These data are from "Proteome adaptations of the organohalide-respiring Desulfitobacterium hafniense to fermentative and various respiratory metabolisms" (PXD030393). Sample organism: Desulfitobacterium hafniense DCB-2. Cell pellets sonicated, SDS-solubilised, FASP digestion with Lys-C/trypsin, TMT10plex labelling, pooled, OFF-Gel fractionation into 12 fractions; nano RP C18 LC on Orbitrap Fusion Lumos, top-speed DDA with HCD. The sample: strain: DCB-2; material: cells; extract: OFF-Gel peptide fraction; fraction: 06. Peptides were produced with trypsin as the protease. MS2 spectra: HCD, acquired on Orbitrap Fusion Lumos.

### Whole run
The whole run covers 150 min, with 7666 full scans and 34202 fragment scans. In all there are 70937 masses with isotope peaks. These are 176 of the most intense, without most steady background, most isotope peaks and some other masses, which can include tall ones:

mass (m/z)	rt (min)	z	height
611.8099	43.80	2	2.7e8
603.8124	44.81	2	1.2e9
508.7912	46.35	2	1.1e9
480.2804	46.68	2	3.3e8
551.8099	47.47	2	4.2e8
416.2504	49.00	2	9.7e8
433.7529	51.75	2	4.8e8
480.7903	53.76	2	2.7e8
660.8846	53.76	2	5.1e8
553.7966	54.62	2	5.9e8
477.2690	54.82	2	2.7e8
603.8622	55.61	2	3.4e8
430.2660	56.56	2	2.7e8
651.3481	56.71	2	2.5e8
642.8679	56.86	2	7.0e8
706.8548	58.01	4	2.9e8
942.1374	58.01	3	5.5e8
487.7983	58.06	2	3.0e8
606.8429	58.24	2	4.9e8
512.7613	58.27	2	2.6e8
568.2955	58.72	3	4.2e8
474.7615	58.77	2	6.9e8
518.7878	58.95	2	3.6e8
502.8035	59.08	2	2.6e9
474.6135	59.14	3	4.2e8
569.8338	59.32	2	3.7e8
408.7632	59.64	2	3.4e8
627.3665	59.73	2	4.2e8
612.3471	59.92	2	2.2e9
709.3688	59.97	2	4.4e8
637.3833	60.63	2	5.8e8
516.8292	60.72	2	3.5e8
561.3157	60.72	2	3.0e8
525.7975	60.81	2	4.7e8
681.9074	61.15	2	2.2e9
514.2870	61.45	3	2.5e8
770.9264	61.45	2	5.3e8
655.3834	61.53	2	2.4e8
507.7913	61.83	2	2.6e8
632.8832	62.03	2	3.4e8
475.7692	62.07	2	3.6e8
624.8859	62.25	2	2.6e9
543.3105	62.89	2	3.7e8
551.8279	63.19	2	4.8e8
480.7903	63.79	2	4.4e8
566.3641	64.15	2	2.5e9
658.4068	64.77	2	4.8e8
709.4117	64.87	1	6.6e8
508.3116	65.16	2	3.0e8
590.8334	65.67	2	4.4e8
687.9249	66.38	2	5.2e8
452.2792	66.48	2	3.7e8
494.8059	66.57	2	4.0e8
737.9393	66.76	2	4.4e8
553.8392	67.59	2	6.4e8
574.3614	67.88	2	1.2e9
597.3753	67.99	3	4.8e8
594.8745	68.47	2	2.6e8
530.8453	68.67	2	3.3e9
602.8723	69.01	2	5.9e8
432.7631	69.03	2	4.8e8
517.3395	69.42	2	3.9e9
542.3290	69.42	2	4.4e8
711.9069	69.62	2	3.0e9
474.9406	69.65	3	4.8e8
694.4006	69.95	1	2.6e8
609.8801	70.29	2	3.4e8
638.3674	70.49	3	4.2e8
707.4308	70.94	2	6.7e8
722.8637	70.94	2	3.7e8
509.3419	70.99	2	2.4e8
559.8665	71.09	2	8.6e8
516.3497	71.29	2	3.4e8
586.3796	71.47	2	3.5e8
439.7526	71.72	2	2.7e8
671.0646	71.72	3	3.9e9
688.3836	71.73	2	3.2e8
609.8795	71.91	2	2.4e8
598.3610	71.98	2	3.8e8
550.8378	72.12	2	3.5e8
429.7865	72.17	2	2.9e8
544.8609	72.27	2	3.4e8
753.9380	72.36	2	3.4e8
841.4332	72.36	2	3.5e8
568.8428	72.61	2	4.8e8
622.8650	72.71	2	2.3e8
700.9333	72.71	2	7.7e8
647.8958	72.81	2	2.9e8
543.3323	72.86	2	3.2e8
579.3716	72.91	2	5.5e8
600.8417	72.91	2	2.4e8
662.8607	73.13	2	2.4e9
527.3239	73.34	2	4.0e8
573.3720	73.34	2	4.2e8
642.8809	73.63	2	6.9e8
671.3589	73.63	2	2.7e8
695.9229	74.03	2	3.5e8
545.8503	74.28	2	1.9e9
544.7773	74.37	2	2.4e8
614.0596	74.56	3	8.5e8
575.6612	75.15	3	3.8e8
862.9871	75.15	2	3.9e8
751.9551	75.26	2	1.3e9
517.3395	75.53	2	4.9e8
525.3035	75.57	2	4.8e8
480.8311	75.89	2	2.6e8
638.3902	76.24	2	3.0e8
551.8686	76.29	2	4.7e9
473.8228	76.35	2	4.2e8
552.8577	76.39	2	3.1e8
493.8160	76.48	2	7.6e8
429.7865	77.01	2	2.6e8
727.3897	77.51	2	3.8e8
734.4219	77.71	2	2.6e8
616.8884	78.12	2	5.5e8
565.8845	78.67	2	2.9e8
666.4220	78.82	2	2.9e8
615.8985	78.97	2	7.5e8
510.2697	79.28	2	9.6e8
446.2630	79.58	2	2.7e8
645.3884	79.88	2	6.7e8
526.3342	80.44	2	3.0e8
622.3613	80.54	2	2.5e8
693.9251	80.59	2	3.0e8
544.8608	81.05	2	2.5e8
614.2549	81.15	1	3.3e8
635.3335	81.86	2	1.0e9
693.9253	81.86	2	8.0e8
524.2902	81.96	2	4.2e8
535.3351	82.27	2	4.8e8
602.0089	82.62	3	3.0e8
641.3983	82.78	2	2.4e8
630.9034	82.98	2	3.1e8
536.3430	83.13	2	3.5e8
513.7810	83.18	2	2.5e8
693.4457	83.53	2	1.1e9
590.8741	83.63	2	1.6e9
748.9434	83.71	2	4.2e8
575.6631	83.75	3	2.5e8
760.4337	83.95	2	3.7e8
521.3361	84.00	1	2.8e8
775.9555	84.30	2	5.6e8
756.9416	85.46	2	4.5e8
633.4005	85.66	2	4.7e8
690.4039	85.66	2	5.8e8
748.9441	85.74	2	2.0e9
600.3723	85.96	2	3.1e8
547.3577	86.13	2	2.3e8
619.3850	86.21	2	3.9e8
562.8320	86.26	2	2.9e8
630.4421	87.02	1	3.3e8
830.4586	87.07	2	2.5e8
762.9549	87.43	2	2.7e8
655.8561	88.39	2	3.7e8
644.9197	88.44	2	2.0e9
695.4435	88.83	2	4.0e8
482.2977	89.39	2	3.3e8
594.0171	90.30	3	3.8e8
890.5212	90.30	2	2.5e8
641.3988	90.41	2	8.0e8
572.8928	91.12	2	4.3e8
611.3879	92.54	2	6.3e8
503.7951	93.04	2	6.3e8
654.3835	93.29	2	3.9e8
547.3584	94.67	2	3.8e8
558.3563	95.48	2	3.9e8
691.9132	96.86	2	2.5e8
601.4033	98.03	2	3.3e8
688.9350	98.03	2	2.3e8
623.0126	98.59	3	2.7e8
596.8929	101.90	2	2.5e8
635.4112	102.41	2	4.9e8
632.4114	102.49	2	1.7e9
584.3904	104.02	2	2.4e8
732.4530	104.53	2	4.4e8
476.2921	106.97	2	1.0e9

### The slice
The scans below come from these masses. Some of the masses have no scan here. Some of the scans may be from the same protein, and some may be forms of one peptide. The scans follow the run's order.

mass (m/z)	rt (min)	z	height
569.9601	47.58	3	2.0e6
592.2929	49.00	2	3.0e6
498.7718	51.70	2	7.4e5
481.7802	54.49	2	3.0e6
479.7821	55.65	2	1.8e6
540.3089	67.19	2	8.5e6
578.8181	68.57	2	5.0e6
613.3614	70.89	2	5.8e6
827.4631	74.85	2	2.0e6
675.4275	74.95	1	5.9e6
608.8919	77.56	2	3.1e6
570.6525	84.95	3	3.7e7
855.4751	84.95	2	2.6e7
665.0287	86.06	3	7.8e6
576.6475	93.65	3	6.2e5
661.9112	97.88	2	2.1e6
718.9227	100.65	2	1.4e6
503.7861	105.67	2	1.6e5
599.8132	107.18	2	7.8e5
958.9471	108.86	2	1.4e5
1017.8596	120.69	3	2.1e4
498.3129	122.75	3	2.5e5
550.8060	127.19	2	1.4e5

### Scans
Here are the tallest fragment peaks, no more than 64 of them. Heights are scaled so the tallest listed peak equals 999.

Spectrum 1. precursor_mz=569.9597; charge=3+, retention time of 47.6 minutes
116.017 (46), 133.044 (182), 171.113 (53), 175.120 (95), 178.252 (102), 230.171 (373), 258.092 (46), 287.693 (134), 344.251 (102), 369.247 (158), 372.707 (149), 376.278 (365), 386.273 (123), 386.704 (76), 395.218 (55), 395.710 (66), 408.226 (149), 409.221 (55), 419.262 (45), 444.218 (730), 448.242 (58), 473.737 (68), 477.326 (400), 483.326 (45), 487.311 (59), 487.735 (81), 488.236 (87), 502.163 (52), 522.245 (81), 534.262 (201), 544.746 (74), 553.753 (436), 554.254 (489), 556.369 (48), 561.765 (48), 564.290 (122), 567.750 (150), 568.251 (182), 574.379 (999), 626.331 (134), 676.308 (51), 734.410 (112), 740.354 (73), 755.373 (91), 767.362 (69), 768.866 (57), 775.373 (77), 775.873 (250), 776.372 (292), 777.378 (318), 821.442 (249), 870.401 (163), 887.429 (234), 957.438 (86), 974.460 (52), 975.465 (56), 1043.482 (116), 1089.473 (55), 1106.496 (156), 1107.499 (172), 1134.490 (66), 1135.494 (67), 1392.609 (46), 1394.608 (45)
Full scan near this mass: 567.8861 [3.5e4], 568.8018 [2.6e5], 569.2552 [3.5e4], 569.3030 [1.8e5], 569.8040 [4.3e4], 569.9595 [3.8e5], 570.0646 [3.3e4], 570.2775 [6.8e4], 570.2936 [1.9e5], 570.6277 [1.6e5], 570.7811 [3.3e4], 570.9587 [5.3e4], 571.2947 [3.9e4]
Possible identities:
* (tmt)-RPC(cam)EDSC(cam)PTK(tmt): 0.99
Protein: Hydrogenase large subunit domain protein (Dhaf_0996, B8FYG9)
Peak identities:
133.04 imm(C(cam))
230.17 cleaved tag
258.09 int(PC(cam))
287.69 y(3)++
376.28 y(1)
386.27 b(1)
386.70 b(4)++
444.22 b(5)++
477.33 y(2)
483.33 b(2)
487.74 b(6)++
488.24 b(6)++ 13C
502.16 int(PC(cam)ED)
556.37 y(3)-H2O
567.75 b(7)++
568.25 b(7)++ 13C
574.38 y(3)
626.33 b(3)-NH3
734.41 y(4)
755.37 b(4)-NH3
821.44 y(5)
870.40 b(5)-NH3
887.43 b(5)
957.44 b(6)-NH3
974.46 b(6)
975.47 b(6) 13C
1106.50 a(7)
1107.50 a(7) 13C
1134.49 b(7)
1135.49 b(7) 13C

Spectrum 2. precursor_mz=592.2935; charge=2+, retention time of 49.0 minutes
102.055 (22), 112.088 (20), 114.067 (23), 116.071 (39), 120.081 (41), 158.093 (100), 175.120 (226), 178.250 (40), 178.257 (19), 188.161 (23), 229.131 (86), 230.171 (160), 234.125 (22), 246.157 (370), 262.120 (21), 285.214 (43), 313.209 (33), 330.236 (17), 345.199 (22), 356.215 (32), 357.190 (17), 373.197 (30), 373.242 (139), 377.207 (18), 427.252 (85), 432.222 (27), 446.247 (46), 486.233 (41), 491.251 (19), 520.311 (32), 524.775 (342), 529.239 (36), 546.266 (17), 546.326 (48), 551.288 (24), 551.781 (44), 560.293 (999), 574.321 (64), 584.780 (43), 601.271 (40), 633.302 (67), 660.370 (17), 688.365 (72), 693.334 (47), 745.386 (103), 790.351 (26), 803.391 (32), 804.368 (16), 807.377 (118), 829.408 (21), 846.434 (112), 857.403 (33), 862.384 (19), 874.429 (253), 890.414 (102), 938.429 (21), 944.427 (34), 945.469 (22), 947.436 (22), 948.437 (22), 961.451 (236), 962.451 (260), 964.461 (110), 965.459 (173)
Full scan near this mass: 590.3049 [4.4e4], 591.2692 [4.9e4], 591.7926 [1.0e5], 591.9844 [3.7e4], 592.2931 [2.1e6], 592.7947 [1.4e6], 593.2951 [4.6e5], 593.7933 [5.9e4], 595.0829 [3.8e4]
Possible identities:
* (tmt)-M(ox)NFNGEAR: 0.99
Protein: Small ribosomal subunit protein bS6 (rpsF, B8G0J4)
Peak identities:
102.06 imm(E)
112.09 imm(R-NH3)
120.08 imm(F)
158.09 y(1)-NH3
175.12 y(1)
229.13 y(2)-NH3
230.17 cleaved tag
246.16 y(2)
357.19 y(3)-H2O
377.21 b(1)
427.25 b(2)-CH4SO
432.22 y(4)
491.25 b(2)
529.24 y(5)-NH3
546.27 y(5)
560.29 parent-CH4SO++
574.32 b(3)-CH4SO
688.37 b(4)-CH4SO
693.33 y(6)
745.39 b(5)-CH4SO
790.35 y(7)-NH3
807.38 y(7)
874.43 b(6)-CH4SO
938.43 b(6)
945.47 b(7)-CH4SO

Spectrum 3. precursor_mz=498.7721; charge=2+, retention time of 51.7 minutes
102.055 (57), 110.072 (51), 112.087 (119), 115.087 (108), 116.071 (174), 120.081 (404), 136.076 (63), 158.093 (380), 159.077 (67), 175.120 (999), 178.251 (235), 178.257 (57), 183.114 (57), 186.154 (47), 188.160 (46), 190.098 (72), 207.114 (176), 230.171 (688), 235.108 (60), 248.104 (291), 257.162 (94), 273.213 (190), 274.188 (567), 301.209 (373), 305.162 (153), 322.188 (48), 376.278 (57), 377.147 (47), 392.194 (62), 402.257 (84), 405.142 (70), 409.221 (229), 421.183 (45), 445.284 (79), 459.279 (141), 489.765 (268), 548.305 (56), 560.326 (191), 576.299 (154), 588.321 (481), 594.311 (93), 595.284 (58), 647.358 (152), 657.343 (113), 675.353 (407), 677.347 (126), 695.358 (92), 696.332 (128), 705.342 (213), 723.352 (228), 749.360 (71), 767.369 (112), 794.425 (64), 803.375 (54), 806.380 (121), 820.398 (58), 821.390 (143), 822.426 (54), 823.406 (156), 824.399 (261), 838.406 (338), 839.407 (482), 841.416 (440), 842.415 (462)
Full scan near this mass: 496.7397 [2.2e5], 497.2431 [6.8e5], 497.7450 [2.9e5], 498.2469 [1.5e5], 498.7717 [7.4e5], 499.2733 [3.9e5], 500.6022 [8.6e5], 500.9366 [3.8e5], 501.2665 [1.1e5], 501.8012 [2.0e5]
Possible identities:
* (tmt)-ATGESFR: 0.99
Protein: Bifunctional deaminase-reductase domain protein (Dhaf_4000, B8FSZ4)
Peak identities:
102.06 imm(E)
112.09 imm(R-NH3)
120.08 imm(F)
158.09 y(1)-NH3
175.12 y(1)
230.17 cleaved tag
273.21 a(1)
301.21 b(1)
305.16 y(2)-NH3
322.19 y(2)
392.19 y(3)-NH3
402.26 b(2)
409.22 y(3)
459.28 b(3)
489.77 parent-H2O++
560.33 a(4)
588.32 b(4)
595.28 y(5)
647.36 a(5)
657.34 b(5)-H2O
675.35 b(5)
696.33 y(6)
794.43 a(6)
822.43 b(6)

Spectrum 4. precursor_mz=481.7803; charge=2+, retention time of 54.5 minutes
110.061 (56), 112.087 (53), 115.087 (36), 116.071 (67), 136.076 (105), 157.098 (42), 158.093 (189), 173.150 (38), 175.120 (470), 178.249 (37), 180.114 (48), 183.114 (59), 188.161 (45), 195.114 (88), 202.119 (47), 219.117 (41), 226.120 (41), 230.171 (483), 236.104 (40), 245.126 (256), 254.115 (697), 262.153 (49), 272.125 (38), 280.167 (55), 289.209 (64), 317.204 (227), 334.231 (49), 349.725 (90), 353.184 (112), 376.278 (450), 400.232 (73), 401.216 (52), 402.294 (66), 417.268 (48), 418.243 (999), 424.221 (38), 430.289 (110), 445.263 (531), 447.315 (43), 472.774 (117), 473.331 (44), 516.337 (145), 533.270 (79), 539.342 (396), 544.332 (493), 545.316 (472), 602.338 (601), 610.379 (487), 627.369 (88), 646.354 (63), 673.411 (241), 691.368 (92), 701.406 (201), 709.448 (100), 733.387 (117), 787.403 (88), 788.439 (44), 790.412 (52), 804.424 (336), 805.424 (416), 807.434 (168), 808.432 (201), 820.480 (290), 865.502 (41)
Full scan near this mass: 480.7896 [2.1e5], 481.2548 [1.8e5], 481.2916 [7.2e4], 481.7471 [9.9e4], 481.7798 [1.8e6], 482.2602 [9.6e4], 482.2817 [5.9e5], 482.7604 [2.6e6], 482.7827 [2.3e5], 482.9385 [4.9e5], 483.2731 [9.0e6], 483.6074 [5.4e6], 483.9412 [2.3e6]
Possible identities:
* (tmt)-SIDGVSR: 0.99
Protein: Flavin-dependent thymidylate synthase (thyX, B8G1U4)
Peak identities:
112.09 imm(R-NH3)
158.09 y(1)-NH3
175.12 y(1)
230.17 cleaved tag
245.13 y(2)-NH3
262.15 y(2)
272.13 int(DGV)
289.21 a(1)
317.20 b(1)
400.23 y(4)-H2O
401.22 y(4)-NH3
402.29 a(2)
418.24 y(4)
430.29 b(2)
472.77 parent-H2O++
533.27 y(5)
545.32 b(3)
602.34 b(4)
646.35 y(6)
673.41 a(5)
701.41 b(5)
788.44 b(6)

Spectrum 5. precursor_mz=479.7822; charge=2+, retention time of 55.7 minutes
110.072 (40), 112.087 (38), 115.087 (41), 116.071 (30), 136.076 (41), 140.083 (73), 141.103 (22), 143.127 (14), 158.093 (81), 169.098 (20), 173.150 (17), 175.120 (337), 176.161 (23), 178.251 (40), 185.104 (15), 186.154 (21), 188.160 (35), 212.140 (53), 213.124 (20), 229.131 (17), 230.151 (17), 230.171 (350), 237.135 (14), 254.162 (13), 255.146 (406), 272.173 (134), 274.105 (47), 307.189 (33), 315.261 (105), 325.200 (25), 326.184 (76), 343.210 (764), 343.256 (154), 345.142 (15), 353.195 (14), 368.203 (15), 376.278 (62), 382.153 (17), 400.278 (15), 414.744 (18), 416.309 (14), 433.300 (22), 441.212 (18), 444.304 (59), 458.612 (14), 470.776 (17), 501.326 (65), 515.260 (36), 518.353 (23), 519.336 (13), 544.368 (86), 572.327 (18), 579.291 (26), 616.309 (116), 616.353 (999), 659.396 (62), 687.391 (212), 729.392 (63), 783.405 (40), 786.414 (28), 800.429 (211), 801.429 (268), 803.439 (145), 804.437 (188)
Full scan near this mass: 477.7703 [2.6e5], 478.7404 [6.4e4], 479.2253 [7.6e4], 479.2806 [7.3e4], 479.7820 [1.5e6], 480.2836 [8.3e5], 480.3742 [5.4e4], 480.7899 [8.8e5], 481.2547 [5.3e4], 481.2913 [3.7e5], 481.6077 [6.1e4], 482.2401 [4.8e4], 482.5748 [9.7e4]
Possible identities:
* (tmt)-LTGDAPR: 0.99
Protein: Radical SAM core domain-containing protein (Dhaf_1335, B8G273)
Peak identities:
112.09 imm(R-NH3)
141.10 int(AP-CO)
158.09 y(1)-NH3
169.10 int(AP)
175.12 y(1)
230.17 cleaved tag
254.16 y(2)-H2O
255.15 y(2)-NH3
272.17 y(2)
274.11 int(TGD)
315.26 a(1)
325.20 y(3)-H2O
326.18 y(3)-NH3
343.21 y(3)
343.26 b(1)
345.14 int(TGDA)
416.31 a(2)
441.21 y(4)-NH3
444.30 b(2)
470.78 parent-H2O++
501.33 b(3)
515.26 y(5)
616.31 y(6)
616.35 b(4)
659.40 a(5)
687.39 b(5)

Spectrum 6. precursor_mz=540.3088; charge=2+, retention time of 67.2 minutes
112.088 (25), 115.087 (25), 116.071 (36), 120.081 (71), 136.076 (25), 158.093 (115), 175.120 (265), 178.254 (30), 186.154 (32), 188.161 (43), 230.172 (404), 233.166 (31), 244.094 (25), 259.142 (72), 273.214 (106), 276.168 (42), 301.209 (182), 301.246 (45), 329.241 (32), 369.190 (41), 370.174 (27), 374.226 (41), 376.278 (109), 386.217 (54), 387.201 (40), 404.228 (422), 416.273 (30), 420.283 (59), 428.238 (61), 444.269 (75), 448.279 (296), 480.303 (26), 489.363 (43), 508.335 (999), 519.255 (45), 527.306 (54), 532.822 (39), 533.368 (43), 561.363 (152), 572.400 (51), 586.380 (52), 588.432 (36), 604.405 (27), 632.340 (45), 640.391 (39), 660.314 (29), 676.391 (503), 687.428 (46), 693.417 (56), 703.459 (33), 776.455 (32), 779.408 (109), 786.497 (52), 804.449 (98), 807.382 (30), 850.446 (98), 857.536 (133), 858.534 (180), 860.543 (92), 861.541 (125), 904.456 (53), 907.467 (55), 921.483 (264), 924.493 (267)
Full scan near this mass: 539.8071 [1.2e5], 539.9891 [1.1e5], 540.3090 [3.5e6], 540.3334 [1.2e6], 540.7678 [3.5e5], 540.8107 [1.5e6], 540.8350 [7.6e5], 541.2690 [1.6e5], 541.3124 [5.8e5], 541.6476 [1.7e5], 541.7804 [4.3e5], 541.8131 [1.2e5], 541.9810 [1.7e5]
Possible identities:
* (tmt)-AFIDQTR: 0.99
Protein: Hydrogenase large subunit domain protein (Dhaf_0996, B8FYG9)
Peak identities:
112.09 imm(R-NH3)
120.08 imm(F)
158.09 y(1)-NH3
175.12 y(1)
230.17 cleaved tag
244.09 int(DQ)
259.14 y(2)-NH3
273.21 a(1)
276.17 y(2)
301.21 b(1)
386.22 y(3)-H2O
387.20 y(3)-NH3
404.23 y(3)
420.28 a(2)
448.28 b(2)
519.26 y(4)
533.37 a(3)
561.36 b(3)
632.34 y(5)
676.39 b(4)
776.46 a(5)
779.41 y(6)
804.45 b(5)

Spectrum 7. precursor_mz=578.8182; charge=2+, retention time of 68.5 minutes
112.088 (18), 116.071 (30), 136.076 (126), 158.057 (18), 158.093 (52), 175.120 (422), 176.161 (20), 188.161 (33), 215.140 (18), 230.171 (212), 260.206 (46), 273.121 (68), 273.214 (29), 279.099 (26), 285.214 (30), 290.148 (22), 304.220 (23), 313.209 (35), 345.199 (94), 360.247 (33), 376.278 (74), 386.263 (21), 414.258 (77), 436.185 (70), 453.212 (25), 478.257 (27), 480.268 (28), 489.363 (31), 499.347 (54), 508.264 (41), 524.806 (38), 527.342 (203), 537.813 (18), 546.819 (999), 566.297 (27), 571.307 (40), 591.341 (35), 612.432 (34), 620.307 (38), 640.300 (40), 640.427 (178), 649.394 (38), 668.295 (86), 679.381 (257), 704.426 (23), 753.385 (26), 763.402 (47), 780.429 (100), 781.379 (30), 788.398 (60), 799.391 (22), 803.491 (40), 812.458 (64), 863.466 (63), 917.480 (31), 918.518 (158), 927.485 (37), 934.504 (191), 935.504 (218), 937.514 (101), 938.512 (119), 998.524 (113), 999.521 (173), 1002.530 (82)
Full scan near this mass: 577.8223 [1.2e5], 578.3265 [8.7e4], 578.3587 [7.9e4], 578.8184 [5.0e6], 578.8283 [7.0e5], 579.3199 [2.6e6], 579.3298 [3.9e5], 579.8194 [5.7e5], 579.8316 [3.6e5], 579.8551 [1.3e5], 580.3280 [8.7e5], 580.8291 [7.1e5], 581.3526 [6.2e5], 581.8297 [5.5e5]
Possible identities:
* (tmt)-M(ox)TLIYDR: 0.99
Protein: Flavin-dependent thymidylate synthase (thyX, B8G1U4)
Peak identities:
112.09 imm(R-NH3)
136.08 imm(Y)
158.09 y(1)-NH3
175.12 y(1)
230.17 cleaved tag
273.12 y(2)-NH3
290.15 y(2)
414.26 b(2)-CH4SO
436.19 y(3)-NH3
453.21 y(3)
478.26 b(2)
527.34 b(3)-CH4SO
546.82 parent-CH4SO++
566.30 y(4)
591.34 b(3)
640.43 b(4)-CH4SO
679.38 y(5)
704.43 b(4)
763.40 y(6)-NH3
780.43 y(6)
803.49 b(5)-CH4SO
918.52 b(6)-CH4SO

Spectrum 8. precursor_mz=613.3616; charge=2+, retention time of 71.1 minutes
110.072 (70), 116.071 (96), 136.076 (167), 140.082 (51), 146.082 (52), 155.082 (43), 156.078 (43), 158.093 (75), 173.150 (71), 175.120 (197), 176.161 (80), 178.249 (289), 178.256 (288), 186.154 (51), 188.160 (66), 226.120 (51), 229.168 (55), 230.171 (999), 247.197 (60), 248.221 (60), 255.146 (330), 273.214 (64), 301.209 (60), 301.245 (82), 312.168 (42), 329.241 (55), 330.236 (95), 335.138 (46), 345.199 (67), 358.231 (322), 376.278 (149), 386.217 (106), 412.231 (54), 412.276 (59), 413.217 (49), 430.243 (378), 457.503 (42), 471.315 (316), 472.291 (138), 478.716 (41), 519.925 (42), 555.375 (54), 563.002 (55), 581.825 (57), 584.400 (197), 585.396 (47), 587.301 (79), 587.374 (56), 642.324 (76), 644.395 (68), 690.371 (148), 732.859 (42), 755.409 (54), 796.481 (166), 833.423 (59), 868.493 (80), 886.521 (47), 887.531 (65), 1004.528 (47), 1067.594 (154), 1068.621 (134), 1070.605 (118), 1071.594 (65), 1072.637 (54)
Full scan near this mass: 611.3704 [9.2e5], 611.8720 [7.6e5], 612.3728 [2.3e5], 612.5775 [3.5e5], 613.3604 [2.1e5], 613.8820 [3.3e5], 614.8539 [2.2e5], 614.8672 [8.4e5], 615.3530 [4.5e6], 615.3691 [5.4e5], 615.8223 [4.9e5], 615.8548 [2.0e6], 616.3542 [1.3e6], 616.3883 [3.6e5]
Possible identities:
* (tmt)-QIIPDGTPR: 0.99
Protein: Hydrogenase large subunit domain protein (Dhaf_0996, B8FYG9)
Peak identities:
158.09 y(1)-NH3
175.12 y(1)
230.17 cleaved tag
255.15 y(2)-NH3
330.24 a(1)
358.23 b(1)
412.23 y(4)-H2O
413.22 y(4)-NH3
430.24 y(4)
471.32 b(2)
584.40 b(3)
642.32 y(6)
755.41 y(7)
796.48 b(5)
868.49 y(8)

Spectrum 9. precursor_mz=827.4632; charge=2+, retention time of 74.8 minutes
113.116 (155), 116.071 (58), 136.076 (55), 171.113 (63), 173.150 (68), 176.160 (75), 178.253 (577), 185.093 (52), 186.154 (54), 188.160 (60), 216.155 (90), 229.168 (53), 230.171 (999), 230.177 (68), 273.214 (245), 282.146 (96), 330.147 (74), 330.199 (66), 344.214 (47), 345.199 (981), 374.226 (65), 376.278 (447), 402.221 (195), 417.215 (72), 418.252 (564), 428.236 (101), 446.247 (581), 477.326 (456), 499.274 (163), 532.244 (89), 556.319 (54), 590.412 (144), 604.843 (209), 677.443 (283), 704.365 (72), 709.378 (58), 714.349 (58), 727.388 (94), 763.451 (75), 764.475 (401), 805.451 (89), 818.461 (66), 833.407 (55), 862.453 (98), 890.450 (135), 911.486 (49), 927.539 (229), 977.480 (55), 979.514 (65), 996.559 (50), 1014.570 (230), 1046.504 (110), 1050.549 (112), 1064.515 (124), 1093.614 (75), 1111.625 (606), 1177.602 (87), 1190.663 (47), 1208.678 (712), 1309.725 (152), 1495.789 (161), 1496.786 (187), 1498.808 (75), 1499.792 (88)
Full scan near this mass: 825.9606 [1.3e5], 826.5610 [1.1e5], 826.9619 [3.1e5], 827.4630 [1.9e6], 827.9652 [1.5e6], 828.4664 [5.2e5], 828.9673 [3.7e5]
Possible identities:
* (tmt)-DTPPSYSSLTK(tmt): 0.99
Protein: Addiction module antitoxin, RelB/DinJ family (Dhaf_3445, B8FPN1)
Peak identities:
136.08 imm(Y)
185.09 int(PS)
230.17 cleaved tag
282.15 int(PPS)
345.20 b(1)
374.23 y(5)-NH3++
376.28 y(1)
418.25 a(2)
428.24 b(2)-H2O
446.25 b(2)
477.33 y(2)
499.27 y(7)-NH3++
532.24 int(PPSYS)
556.32 y(8)++
590.41 y(3)
604.84 y(9)++
677.44 y(4)
709.38 b(5)-H2O
727.39 b(5)
764.48 y(5)
818.46 parent-H2O++
862.45 a(6)
890.45 b(6)
927.54 y(6)
977.48 b(7)
996.56 y(7)-H2O
1014.57 y(7)
1046.50 b(8)-H2O
1064.52 b(8)
1093.61 y(8)-H2O
1111.63 y(8)
1177.60 b(9)
1190.66 y(9)-H2O
1208.68 y(9)
1309.73 y(10)

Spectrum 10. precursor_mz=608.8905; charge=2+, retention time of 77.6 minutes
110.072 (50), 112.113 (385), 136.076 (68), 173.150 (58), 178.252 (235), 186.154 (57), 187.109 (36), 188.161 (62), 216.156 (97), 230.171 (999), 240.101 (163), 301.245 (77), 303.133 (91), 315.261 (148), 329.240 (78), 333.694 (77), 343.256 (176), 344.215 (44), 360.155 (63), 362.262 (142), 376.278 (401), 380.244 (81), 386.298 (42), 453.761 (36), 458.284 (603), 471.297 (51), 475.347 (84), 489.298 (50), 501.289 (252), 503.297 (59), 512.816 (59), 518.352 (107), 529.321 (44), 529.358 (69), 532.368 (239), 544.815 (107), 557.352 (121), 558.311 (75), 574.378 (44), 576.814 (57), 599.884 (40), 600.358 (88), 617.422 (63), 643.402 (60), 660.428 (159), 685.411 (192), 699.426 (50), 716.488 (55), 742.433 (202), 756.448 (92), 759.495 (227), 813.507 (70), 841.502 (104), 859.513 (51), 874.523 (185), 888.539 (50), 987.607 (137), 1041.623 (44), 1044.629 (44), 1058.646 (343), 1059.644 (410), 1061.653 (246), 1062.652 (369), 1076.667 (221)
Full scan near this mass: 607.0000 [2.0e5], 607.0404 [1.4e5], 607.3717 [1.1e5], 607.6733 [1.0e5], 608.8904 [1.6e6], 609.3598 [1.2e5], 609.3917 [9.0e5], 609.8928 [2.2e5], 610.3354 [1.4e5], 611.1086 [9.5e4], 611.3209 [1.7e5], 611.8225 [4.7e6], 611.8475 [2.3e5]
Possible identities:
* (tmt)-LDVQGVK(tmt): 0.99
Protein: Radical SAM core domain-containing protein (Dhaf_1335, B8G273)
Peak identities:
230.17 cleaved tag
315.26 a(1)
343.26 b(1)
376.28 y(1)
458.28 b(2)
475.35 y(2)
529.36 a(3)
532.37 y(3)
557.35 b(3)
599.88 parent-H2O++
643.40 y(4)-NH3
660.43 y(4)
685.41 b(4)
742.43 b(5)
759.50 y(5)
813.51 a(6)
841.50 b(6)
874.52 y(6)

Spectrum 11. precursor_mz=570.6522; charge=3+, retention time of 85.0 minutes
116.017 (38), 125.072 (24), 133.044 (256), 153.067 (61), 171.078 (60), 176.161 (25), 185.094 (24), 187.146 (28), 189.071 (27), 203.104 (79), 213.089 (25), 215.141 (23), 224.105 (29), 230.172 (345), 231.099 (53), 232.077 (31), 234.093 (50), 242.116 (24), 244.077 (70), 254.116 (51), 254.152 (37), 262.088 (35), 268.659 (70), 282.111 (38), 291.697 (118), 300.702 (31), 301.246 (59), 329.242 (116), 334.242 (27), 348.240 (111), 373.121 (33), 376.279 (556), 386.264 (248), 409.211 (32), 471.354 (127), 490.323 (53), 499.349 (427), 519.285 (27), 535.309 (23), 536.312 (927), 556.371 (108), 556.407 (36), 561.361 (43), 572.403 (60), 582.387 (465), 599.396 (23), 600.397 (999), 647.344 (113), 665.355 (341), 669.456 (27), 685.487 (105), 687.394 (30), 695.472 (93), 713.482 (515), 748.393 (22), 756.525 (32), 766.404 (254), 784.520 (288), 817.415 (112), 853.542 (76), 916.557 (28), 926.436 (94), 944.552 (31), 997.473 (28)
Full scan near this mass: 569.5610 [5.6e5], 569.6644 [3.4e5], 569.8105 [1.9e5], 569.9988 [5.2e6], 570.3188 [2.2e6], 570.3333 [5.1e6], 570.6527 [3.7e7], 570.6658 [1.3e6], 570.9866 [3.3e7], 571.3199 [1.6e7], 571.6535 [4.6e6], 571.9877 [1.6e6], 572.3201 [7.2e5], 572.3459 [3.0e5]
Possible identities:
* (tmt)-VGITLAC(cam)TEC(cam)K(tmt): 0.99
Protein: Large ribosomal subunit protein bL33 (rpmG, Q250Q1)
Peak identities:
133.04 imm(C(cam))
187.15 int(IT-CO)
203.10 int(TE-CO)
213.09 int(TE-H2O)
215.14 int(IT)
230.17 cleaved tag
231.10 int(TE)
232.08 int(AC(cam))
234.09 int(C(cam)T-CO)
244.08 int(C(cam)T-H2O)
262.09 int(C(cam)T)
268.66 y(2)++
301.25 a(1)
329.24 b(1)
376.28 y(1)
386.26 b(2)
471.35 a(3)
499.35 b(3)
519.29 y(2)-NH3
536.31 y(2)
572.40 a(4)
582.39 b(4)-H2O
600.40 b(4)
647.34 y(3)-H2O
665.36 y(3)
685.49 a(5)
695.47 b(5)-H2O
713.48 b(5)
748.39 y(4)-H2O
756.53 a(6)
766.40 y(4)
784.52 b(6)
916.56 a(7)
926.44 y(5)
944.55 b(7)
997.47 y(6)

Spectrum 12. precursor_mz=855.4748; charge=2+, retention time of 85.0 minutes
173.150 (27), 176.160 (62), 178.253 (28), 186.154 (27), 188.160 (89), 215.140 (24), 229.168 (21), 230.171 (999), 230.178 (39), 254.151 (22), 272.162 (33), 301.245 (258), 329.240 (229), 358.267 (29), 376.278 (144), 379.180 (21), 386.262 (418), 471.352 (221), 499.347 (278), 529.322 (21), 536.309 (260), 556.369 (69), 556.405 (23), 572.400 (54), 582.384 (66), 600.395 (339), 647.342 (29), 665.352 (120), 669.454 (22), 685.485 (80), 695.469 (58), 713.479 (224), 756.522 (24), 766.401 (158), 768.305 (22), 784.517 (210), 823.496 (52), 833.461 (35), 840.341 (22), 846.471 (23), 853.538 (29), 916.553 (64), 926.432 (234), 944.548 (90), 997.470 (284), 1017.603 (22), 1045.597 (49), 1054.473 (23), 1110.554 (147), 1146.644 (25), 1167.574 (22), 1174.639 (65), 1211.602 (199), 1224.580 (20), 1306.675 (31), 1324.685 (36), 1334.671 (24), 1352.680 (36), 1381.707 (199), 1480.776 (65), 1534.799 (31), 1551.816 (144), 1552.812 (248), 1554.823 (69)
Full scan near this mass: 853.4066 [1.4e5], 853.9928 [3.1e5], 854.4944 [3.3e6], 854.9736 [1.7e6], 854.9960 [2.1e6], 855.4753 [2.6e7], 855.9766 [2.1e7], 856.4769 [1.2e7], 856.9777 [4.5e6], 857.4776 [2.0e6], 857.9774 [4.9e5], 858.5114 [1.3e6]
The same neutral mass as scan 11, in a different charge state and at about the same time. Recurring here: that scan's b(6), b(7), y(1), y(2), y(3), y(4), y(5) and y(6).
Possible identities:
* (tmt)-VGITLAC(cam)TEC(cam)K(tmt): 0.99
Protein: Large ribosomal subunit protein bL33 (rpmG, Q250Q1)
Peak identities:
215.14 int(IT)
230.17 cleaved tag
254.15 int(GIT-H2O)
272.16 int(GIT)
301.25 a(1)
329.24 b(1)
358.27 a(2)
376.28 y(1)
386.26 b(2)
471.35 a(3)
499.35 b(3)
536.31 y(2)
572.40 a(4)
582.38 b(4)-H2O
600.40 b(4)
647.34 y(3)-H2O
665.35 y(3)
685.49 a(5)
695.47 b(5)-H2O
713.48 b(5)
756.52 a(6)
766.40 y(4)
784.52 b(6)
846.47 parent-H2O++
916.55 a(7)
926.43 y(5)
944.55 b(7)
997.47 y(6)
1017.60 a(8)
1045.60 b(8)
1110.55 y(7)
1146.64 a(9)
1174.64 b(9)
1211.60 y(8)
1306.68 y(9)-H2O
1324.69 y(9)
1334.67 b(10)
1381.71 y(10)

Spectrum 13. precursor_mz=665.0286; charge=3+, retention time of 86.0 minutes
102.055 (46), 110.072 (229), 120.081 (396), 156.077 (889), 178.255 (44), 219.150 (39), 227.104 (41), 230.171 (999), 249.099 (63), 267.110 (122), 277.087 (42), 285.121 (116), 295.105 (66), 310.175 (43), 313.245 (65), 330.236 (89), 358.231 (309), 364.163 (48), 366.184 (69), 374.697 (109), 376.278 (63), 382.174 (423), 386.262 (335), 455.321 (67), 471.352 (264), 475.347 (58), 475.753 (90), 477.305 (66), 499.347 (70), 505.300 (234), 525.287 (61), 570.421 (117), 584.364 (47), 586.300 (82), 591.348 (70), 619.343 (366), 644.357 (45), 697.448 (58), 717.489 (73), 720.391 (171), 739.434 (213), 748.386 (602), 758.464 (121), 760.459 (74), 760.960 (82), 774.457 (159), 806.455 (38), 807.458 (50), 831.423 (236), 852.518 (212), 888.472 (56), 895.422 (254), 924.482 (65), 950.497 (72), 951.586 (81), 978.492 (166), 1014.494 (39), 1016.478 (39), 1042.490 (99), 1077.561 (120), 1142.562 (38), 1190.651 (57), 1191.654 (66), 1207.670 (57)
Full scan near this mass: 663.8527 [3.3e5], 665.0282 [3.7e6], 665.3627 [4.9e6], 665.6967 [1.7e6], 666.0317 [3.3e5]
Possible identities:
* (tmt)-QFNEM(ox)FVLK(tmt)PEH: 0.99
Protein: Anaerobic ribonucleoside-triphosphate reductase (Dhaf_0351, B8G1P5)
Peak identities:
102.06 imm(E)
110.07 imm(H)
120.08 imm(F)
156.08 y(1)
227.10 int(PE)
230.17 cleaved tag
267.11 y(2)-H2O
277.09 int(EM(ox))
285.12 y(2)
330.24 a(1)
358.23 b(1)
364.16 y(3)-H2O
382.17 y(3)
455.32 int(K(tmt)P)
471.35 int(LK(tmt))
477.31 a(2)
505.30 b(2)
570.42 int(VLK(tmt))
584.36 int(K(tmt)PE)
591.35 a(3)
619.34 b(3)
697.45 int(LK(tmt)PE)
717.49 int(FVLK(tmt))
720.39 a(4)
739.43 y(4)
748.39 b(4)
806.46 b(9)++
831.42 b(5)-CH4SO
852.52 y(5)
895.42 b(5)
951.59 y(6)
978.49 b(6)-CH4SO
1014.49 a(6)
1042.49 b(6)
1077.56 b(7)-CH4SO
1190.65 b(8)-CH4SO
1191.65 b(8)-CH4SO 13C

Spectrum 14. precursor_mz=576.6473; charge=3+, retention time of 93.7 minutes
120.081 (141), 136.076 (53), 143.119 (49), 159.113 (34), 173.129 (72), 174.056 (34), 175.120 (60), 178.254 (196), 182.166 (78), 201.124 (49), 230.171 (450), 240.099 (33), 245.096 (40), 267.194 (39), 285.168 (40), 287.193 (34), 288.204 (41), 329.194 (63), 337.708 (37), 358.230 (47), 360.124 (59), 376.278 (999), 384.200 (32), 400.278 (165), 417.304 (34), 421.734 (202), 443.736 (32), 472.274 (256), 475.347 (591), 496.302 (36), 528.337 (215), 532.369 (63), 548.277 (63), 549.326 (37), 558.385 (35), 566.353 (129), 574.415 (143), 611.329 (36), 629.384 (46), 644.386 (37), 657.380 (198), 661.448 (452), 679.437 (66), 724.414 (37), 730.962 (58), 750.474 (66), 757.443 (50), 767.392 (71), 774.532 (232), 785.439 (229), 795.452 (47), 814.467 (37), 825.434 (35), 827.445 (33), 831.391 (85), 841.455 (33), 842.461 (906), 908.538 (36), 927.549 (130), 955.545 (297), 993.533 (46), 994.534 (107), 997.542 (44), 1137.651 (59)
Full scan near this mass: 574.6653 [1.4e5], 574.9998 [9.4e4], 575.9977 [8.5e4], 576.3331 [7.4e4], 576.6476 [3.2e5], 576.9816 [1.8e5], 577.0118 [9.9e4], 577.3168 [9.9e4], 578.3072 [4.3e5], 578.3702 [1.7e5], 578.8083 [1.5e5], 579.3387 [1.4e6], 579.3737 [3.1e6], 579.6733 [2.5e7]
Possible identities:
* (tmt)-QNPM(ox)DFALW(kyn)K(tmt): 0.90
Protein: Cysteine--tRNA ligase (cysS, B8G1U2)
Peak identities:
120.08 imm(F)
230.17 cleaved tag
358.23 b(1)
360.12 int(PM(ox)D)
376.28 y(1)
472.27 b(2)
549.33 y(2)-NH3
566.35 y(2)
679.44 y(3)
750.47 y(4)
767.39 b(5)-CH4SO
831.39 b(5)

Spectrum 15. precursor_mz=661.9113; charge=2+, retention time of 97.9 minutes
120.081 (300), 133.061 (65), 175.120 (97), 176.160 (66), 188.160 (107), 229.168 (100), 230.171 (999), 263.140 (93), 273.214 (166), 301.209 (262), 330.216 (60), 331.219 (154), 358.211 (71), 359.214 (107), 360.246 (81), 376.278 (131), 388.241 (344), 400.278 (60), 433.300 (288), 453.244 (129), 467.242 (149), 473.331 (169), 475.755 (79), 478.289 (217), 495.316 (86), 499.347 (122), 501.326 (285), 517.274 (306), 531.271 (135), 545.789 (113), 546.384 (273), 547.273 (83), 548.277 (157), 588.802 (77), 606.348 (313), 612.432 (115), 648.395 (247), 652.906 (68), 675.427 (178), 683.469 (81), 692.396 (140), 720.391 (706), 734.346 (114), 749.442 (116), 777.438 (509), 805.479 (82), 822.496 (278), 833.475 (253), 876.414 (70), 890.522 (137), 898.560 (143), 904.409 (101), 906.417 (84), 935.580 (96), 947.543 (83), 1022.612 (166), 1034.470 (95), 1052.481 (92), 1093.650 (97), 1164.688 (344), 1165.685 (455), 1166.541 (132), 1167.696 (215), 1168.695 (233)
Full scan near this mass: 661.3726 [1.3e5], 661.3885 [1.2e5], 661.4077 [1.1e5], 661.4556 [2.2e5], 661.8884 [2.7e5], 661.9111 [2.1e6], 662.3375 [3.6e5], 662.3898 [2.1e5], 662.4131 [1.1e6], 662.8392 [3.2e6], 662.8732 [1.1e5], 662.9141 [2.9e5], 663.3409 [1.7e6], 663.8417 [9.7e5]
Possible identities:
* (tmt)-ASLFELGK(tmt): 0.99
Protein: Cysteine--tRNA ligase (cysS, B8G1U2)
Peak identities:
120.08 imm(F)
230.17 cleaved tag
273.21 a(1)
301.21 b(1)
360.25 a(2)
376.28 y(1)
388.24 b(2)
433.30 y(2)
473.33 a(3)
501.33 b(3)
546.38 y(3)
648.40 b(4)
652.91 parent-H2O++
675.43 y(4)
749.44 a(5)
777.44 b(5)
822.50 y(5)
890.52 b(6)
935.58 y(6)
947.54 b(7)
1022.61 y(7)

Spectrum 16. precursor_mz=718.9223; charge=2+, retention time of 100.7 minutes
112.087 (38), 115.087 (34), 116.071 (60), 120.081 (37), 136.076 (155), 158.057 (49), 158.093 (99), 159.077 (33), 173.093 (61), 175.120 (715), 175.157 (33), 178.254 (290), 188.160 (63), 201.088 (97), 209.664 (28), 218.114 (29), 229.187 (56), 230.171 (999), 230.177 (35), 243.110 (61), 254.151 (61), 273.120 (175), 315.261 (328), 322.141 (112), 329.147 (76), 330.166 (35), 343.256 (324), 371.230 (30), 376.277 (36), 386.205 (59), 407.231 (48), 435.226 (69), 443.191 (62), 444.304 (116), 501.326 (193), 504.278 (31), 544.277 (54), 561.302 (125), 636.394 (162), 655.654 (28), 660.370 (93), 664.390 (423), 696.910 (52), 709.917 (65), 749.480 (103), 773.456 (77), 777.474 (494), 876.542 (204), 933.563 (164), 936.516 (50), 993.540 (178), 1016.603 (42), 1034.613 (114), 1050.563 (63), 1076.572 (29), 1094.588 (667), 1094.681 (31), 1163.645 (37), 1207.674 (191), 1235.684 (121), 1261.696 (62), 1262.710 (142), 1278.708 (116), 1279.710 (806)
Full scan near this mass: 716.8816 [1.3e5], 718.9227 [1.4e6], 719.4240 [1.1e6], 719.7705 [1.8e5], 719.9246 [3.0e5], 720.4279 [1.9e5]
Possible identities:
* (tmt)-ITGYLVGTLDR: 0.99
Protein: Anaerobic ribonucleoside-triphosphate reductase (Dhaf_0351, B8G1P5)
Peak identities:
112.09 imm(R-NH3)
136.08 imm(Y)
158.09 y(1)-NH3
159.08 int(TG)
175.12 y(1)
230.17 cleaved tag
273.12 y(2)-NH3
315.26 a(1)
322.14 int(TGY)
330.17 int(TLD)
343.26 b(1)
371.23 int(LVGT)
386.21 y(3)-NH3
435.23 int(TGYL)
444.30 b(2)
501.33 b(3)
504.28 y(4)
544.28 y(5)-NH3
561.30 y(5)
636.39 a(4)
660.37 y(6)
664.39 b(4)
709.92 parent-H2O++
749.48 a(5)
773.46 y(7)
777.47 b(5)
876.54 b(6)
933.56 b(7)
936.52 y(8)
993.54 y(9)
1016.60 b(8)-H2O
1034.61 b(8)
1076.57 y(10)-H2O
1094.59 y(10)

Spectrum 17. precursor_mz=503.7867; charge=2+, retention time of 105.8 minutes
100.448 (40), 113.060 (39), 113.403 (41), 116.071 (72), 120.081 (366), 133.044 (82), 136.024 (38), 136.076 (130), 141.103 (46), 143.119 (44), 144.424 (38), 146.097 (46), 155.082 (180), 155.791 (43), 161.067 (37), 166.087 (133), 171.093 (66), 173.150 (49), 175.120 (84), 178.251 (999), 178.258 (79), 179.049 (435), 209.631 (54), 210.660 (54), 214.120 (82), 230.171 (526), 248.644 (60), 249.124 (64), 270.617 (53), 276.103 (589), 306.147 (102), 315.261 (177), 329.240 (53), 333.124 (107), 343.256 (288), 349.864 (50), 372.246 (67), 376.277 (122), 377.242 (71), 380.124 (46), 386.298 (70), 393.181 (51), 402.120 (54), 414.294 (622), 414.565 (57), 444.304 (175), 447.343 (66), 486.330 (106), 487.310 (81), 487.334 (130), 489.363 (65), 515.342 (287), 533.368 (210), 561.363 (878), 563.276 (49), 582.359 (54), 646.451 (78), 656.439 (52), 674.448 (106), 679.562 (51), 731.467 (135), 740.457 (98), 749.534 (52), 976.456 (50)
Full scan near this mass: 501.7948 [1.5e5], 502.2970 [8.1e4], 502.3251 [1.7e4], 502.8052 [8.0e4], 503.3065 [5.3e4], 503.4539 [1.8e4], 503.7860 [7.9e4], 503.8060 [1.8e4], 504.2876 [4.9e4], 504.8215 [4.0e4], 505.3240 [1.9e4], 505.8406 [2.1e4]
Possible identities:
* (tmt)-IAFIGPC(cam): 0.98
Protein: Hydrogenase large subunit domain protein (Dhaf_0996, B8FYG9)
Peak identities:
120.08 imm(F)
133.04 imm(C(cam))
155.08 int(GP)
179.05 y(1)
230.17 cleaved tag
276.10 y(2)
315.26 a(1)
333.12 y(3)
343.26 b(1)
386.30 a(2)
414.29 b(2)
533.37 a(3)
561.36 b(3)
646.45 a(4)
656.44 b(4)-H2O
674.45 b(4)
731.47 b(5)

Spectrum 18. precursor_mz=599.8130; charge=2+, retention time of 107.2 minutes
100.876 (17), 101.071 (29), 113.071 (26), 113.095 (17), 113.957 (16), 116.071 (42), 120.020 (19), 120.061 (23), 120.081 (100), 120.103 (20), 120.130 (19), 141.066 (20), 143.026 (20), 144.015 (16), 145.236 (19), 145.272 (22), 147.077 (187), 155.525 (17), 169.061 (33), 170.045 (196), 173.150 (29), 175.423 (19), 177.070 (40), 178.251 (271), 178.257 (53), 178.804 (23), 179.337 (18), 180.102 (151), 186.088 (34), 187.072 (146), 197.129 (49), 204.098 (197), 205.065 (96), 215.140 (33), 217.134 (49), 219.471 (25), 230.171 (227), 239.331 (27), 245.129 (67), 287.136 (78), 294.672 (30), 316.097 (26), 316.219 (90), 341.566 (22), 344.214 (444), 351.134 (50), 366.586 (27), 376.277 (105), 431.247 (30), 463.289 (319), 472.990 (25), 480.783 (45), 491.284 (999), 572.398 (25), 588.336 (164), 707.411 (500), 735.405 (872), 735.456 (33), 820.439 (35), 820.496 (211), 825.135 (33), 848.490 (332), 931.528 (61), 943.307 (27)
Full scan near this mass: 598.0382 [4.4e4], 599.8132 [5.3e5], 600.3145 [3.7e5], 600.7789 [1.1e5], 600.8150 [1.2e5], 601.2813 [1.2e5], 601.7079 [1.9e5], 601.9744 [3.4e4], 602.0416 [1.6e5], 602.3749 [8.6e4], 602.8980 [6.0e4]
Possible identities:
* (tmt)-NFPFLM(ox)GQ: 0.99
Protein: Anaerobic ribonucleoside-triphosphate reductase (Dhaf_0351, B8G1P5)
Peak identities:
101.07 imm(Q)
120.08 imm(F)
147.08 y(1)
177.07 int(M(ox)G-CO)
186.09 y(2)-H2O
187.07 y(2)-NH3
204.10 y(2)
205.07 int(M(ox)G)
217.13 int(FP-CO)
230.17 cleaved tag
245.13 int(FP)
287.14 y(3)-CH4SO
316.22 a(1)
344.21 b(1)
351.13 y(3)
463.29 a(2)
491.28 b(2)
588.34 b(3)
707.41 a(4)
735.41 b(4)
820.50 a(5)
848.49 b(5)
931.53 b(6)-CH4SO

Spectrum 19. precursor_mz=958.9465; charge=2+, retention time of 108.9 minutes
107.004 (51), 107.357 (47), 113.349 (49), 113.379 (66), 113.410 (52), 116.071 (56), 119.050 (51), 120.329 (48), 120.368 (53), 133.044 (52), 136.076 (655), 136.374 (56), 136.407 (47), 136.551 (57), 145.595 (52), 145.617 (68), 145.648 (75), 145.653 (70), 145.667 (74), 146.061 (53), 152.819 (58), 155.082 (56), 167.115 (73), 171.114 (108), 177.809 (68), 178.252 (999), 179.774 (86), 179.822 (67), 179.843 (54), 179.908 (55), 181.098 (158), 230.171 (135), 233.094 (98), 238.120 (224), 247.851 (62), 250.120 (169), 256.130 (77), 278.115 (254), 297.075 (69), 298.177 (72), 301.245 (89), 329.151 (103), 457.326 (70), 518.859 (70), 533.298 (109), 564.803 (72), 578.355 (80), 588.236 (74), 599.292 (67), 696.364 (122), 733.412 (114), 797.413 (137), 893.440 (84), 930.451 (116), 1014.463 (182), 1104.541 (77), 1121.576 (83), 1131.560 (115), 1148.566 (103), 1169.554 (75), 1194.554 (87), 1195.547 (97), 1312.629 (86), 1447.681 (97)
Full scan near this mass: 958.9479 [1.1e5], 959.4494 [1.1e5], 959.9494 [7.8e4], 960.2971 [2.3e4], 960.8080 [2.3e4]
Possible identities:
* (tmt)-VGM(ox)YTC(cam)GPTVYNYF: 0.75
Protein: Cysteine--tRNA ligase (cysS, B8G1U2), if the peptide is right
Peak identities:
133.04 imm(C(cam))
136.08 imm(Y)
230.17 cleaved tag
238.12 int(GPT-H2O)
256.13 int(GPT)
298.18 int(PTV)
301.25 a(1)
329.15 y(2)
533.30 b(3)
696.36 b(4)
733.41 b(5)-CH4SO
797.41 b(5)
893.44 b(6)-CH4SO
1014.46 b(7)
1148.57 b(9)-CH4SO
1194.55 b(9)-H2O

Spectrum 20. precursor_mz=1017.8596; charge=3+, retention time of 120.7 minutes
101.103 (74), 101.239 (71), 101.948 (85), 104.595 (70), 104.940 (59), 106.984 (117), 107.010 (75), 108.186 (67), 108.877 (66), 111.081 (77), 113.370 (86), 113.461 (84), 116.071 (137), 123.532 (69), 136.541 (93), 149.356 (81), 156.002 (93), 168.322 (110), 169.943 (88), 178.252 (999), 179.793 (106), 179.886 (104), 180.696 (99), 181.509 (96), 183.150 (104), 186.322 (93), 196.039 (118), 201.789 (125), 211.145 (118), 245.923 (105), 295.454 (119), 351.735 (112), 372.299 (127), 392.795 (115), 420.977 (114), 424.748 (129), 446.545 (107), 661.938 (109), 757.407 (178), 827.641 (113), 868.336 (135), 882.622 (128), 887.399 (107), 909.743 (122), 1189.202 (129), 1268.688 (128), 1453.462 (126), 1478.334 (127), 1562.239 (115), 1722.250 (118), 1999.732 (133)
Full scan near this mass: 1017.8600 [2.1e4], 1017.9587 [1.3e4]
Possible identities: unassigned

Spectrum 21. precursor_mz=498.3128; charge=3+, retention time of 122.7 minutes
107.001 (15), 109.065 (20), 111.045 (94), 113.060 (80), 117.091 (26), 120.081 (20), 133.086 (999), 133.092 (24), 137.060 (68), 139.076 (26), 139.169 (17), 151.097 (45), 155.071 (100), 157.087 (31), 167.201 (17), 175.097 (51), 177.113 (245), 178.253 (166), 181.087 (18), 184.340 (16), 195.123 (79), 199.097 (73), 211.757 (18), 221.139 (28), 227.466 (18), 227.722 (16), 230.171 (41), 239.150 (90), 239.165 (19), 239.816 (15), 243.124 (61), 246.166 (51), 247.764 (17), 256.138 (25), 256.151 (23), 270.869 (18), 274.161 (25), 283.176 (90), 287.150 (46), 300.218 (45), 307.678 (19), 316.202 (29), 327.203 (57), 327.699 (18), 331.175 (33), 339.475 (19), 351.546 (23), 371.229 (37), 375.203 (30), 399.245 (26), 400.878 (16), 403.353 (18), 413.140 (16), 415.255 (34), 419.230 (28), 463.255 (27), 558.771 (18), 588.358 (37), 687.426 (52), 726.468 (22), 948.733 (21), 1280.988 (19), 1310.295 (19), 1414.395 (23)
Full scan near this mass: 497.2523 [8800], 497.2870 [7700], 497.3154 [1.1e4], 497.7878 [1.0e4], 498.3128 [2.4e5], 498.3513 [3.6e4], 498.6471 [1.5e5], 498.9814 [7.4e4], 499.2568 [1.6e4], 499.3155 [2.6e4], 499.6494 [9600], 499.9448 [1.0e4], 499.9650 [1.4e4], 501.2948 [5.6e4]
Possible identities: unassigned

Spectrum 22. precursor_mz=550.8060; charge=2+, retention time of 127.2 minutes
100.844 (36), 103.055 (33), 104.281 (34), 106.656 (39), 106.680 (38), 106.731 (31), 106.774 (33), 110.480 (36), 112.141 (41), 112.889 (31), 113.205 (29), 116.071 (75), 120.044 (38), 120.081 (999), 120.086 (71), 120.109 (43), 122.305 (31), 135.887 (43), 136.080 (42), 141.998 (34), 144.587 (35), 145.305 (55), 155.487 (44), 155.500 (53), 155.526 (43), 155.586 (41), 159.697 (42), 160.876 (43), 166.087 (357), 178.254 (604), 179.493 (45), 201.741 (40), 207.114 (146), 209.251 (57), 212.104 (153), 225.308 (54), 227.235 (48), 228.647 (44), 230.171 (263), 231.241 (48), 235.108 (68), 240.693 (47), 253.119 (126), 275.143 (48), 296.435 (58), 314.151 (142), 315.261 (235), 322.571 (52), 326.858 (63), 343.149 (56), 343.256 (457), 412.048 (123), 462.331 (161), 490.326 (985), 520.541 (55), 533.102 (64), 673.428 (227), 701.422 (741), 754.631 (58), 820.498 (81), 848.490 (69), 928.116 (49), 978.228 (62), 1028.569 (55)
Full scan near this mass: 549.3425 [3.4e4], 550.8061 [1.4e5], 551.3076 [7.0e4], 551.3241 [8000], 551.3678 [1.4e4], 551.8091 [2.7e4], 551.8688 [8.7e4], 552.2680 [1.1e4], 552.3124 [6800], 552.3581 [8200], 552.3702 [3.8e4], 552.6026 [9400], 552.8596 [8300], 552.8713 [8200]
Possible identities:
* (tmt)-LFPNFSF: 0.95
Protein: Anaerobic ribonucleoside-triphosphate reductase (Dhaf_0351, B8G1P5)
Peak identities:
120.08 imm(F)
166.09 y(1)
212.10 int(PN)
230.17 cleaved tag
235.11 y(2)-H2O
253.12 y(2)
315.26 a(1)
343.26 b(1)
462.33 a(2)
490.33 b(2)
673.43 a(4)
701.42 b(4)
820.50 a(5)
848.49 b(5)

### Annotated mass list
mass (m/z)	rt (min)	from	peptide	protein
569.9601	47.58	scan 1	(tmt)-RPC(cam)EDSC(cam)PTK(tmt)	Hydrogenase large subunit domain protein (B8FYG9)
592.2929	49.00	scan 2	(tmt)-M(ox)NFNGEAR	rpsF
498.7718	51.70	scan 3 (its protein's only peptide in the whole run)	(tmt)-ATGESFR	Bifunctional deaminase-reductase domain protein (B8FSZ4) (rests on one peptide)
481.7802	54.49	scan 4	(tmt)-SIDGVSR	thyX
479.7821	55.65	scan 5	(tmt)-LTGDAPR	Radical SAM core domain-containing protein (B8G273)
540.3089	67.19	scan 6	(tmt)-AFIDQTR	Hydrogenase large subunit domain protein (B8FYG9)
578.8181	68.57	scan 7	(tmt)-M(ox)TLIYDR	thyX
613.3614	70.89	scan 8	(tmt)-QIIPDGTPR	Hydrogenase large subunit domain protein (B8FYG9)
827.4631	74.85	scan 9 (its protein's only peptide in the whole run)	(tmt)-DTPPSYSSLTK(tmt)	Addiction module antitoxin, RelB/DinJ family (B8FPN1) (rests on one peptide)
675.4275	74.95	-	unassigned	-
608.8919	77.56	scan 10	(tmt)-LDVQGVK(tmt)	Radical SAM core domain-containing protein (B8G273)
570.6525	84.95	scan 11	(tmt)-VGITLAC(cam)TEC(cam)K(tmt)	rpmG
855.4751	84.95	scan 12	(tmt)-VGITLAC(cam)TEC(cam)K(tmt)	rpmG
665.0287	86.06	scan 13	(tmt)-QFNEM(ox)FVLK(tmt)PEH	Anaerobic ribonucleoside-triphosphate reductase (B8G1P5)
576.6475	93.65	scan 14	(tmt)-QNPM(ox)DFALW(kyn)K(tmt)	cysS
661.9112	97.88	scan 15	(tmt)-ASLFELGK(tmt)	cysS
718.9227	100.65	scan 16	(tmt)-ITGYLVGTLDR	Anaerobic ribonucleoside-triphosphate reductase (B8G1P5)
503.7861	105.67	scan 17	(tmt)-IAFIGPC(cam)	Hydrogenase large subunit domain protein (B8FYG9)
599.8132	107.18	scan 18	(tmt)-NFPFLM(ox)GQ	Anaerobic ribonucleoside-triphosphate reductase (B8G1P5)
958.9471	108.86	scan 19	(tmt)-VGM(ox)YTC(cam)GPTVYNYF (uncertain)	cysS, if the peptide is right
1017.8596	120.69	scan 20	unassigned	-
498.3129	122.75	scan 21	unassigned	-
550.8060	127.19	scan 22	(tmt)-LFPNFSF	Anaerobic ribonucleoside-triphosphate reductase (B8G1P5)

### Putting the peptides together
- Scans 1, 6, 8 and 17: 4 peptides of Hydrogenase large subunit domain protein (Dhaf_0996, B8FYG9). These scans cover residues 36-44, 117-123, 144-153 and 313-319 of its 454 residues.
- Scans 4 and 7: 2 peptides of Flavin-dependent thymidylate synthase (thyX, B8G1U4). These scans cover residues 65-71 and 228-234 of its 234 residues.
- Scans 5 and 10: 2 peptides of Radical SAM core domain-containing protein (Dhaf_1335, B8G273). These scans cover residues 222-228 and 277-283 of its 328 residues.
- Scans 13, 16, 18 and 22: 4 peptides of Anaerobic ribonucleoside-triphosphate reductase (Dhaf_0351, B8G1P5). These scans cover residues 144-155, 428-434, 530-537 and 750-760 of its 789 residues.
- Scans 14 and 15: 2 peptides of Cysteine--tRNA ligase (cysS, B8G1U2). These scans cover residues 176-185 and 373-380 of its 477 residues. Scan 19 may belong here too.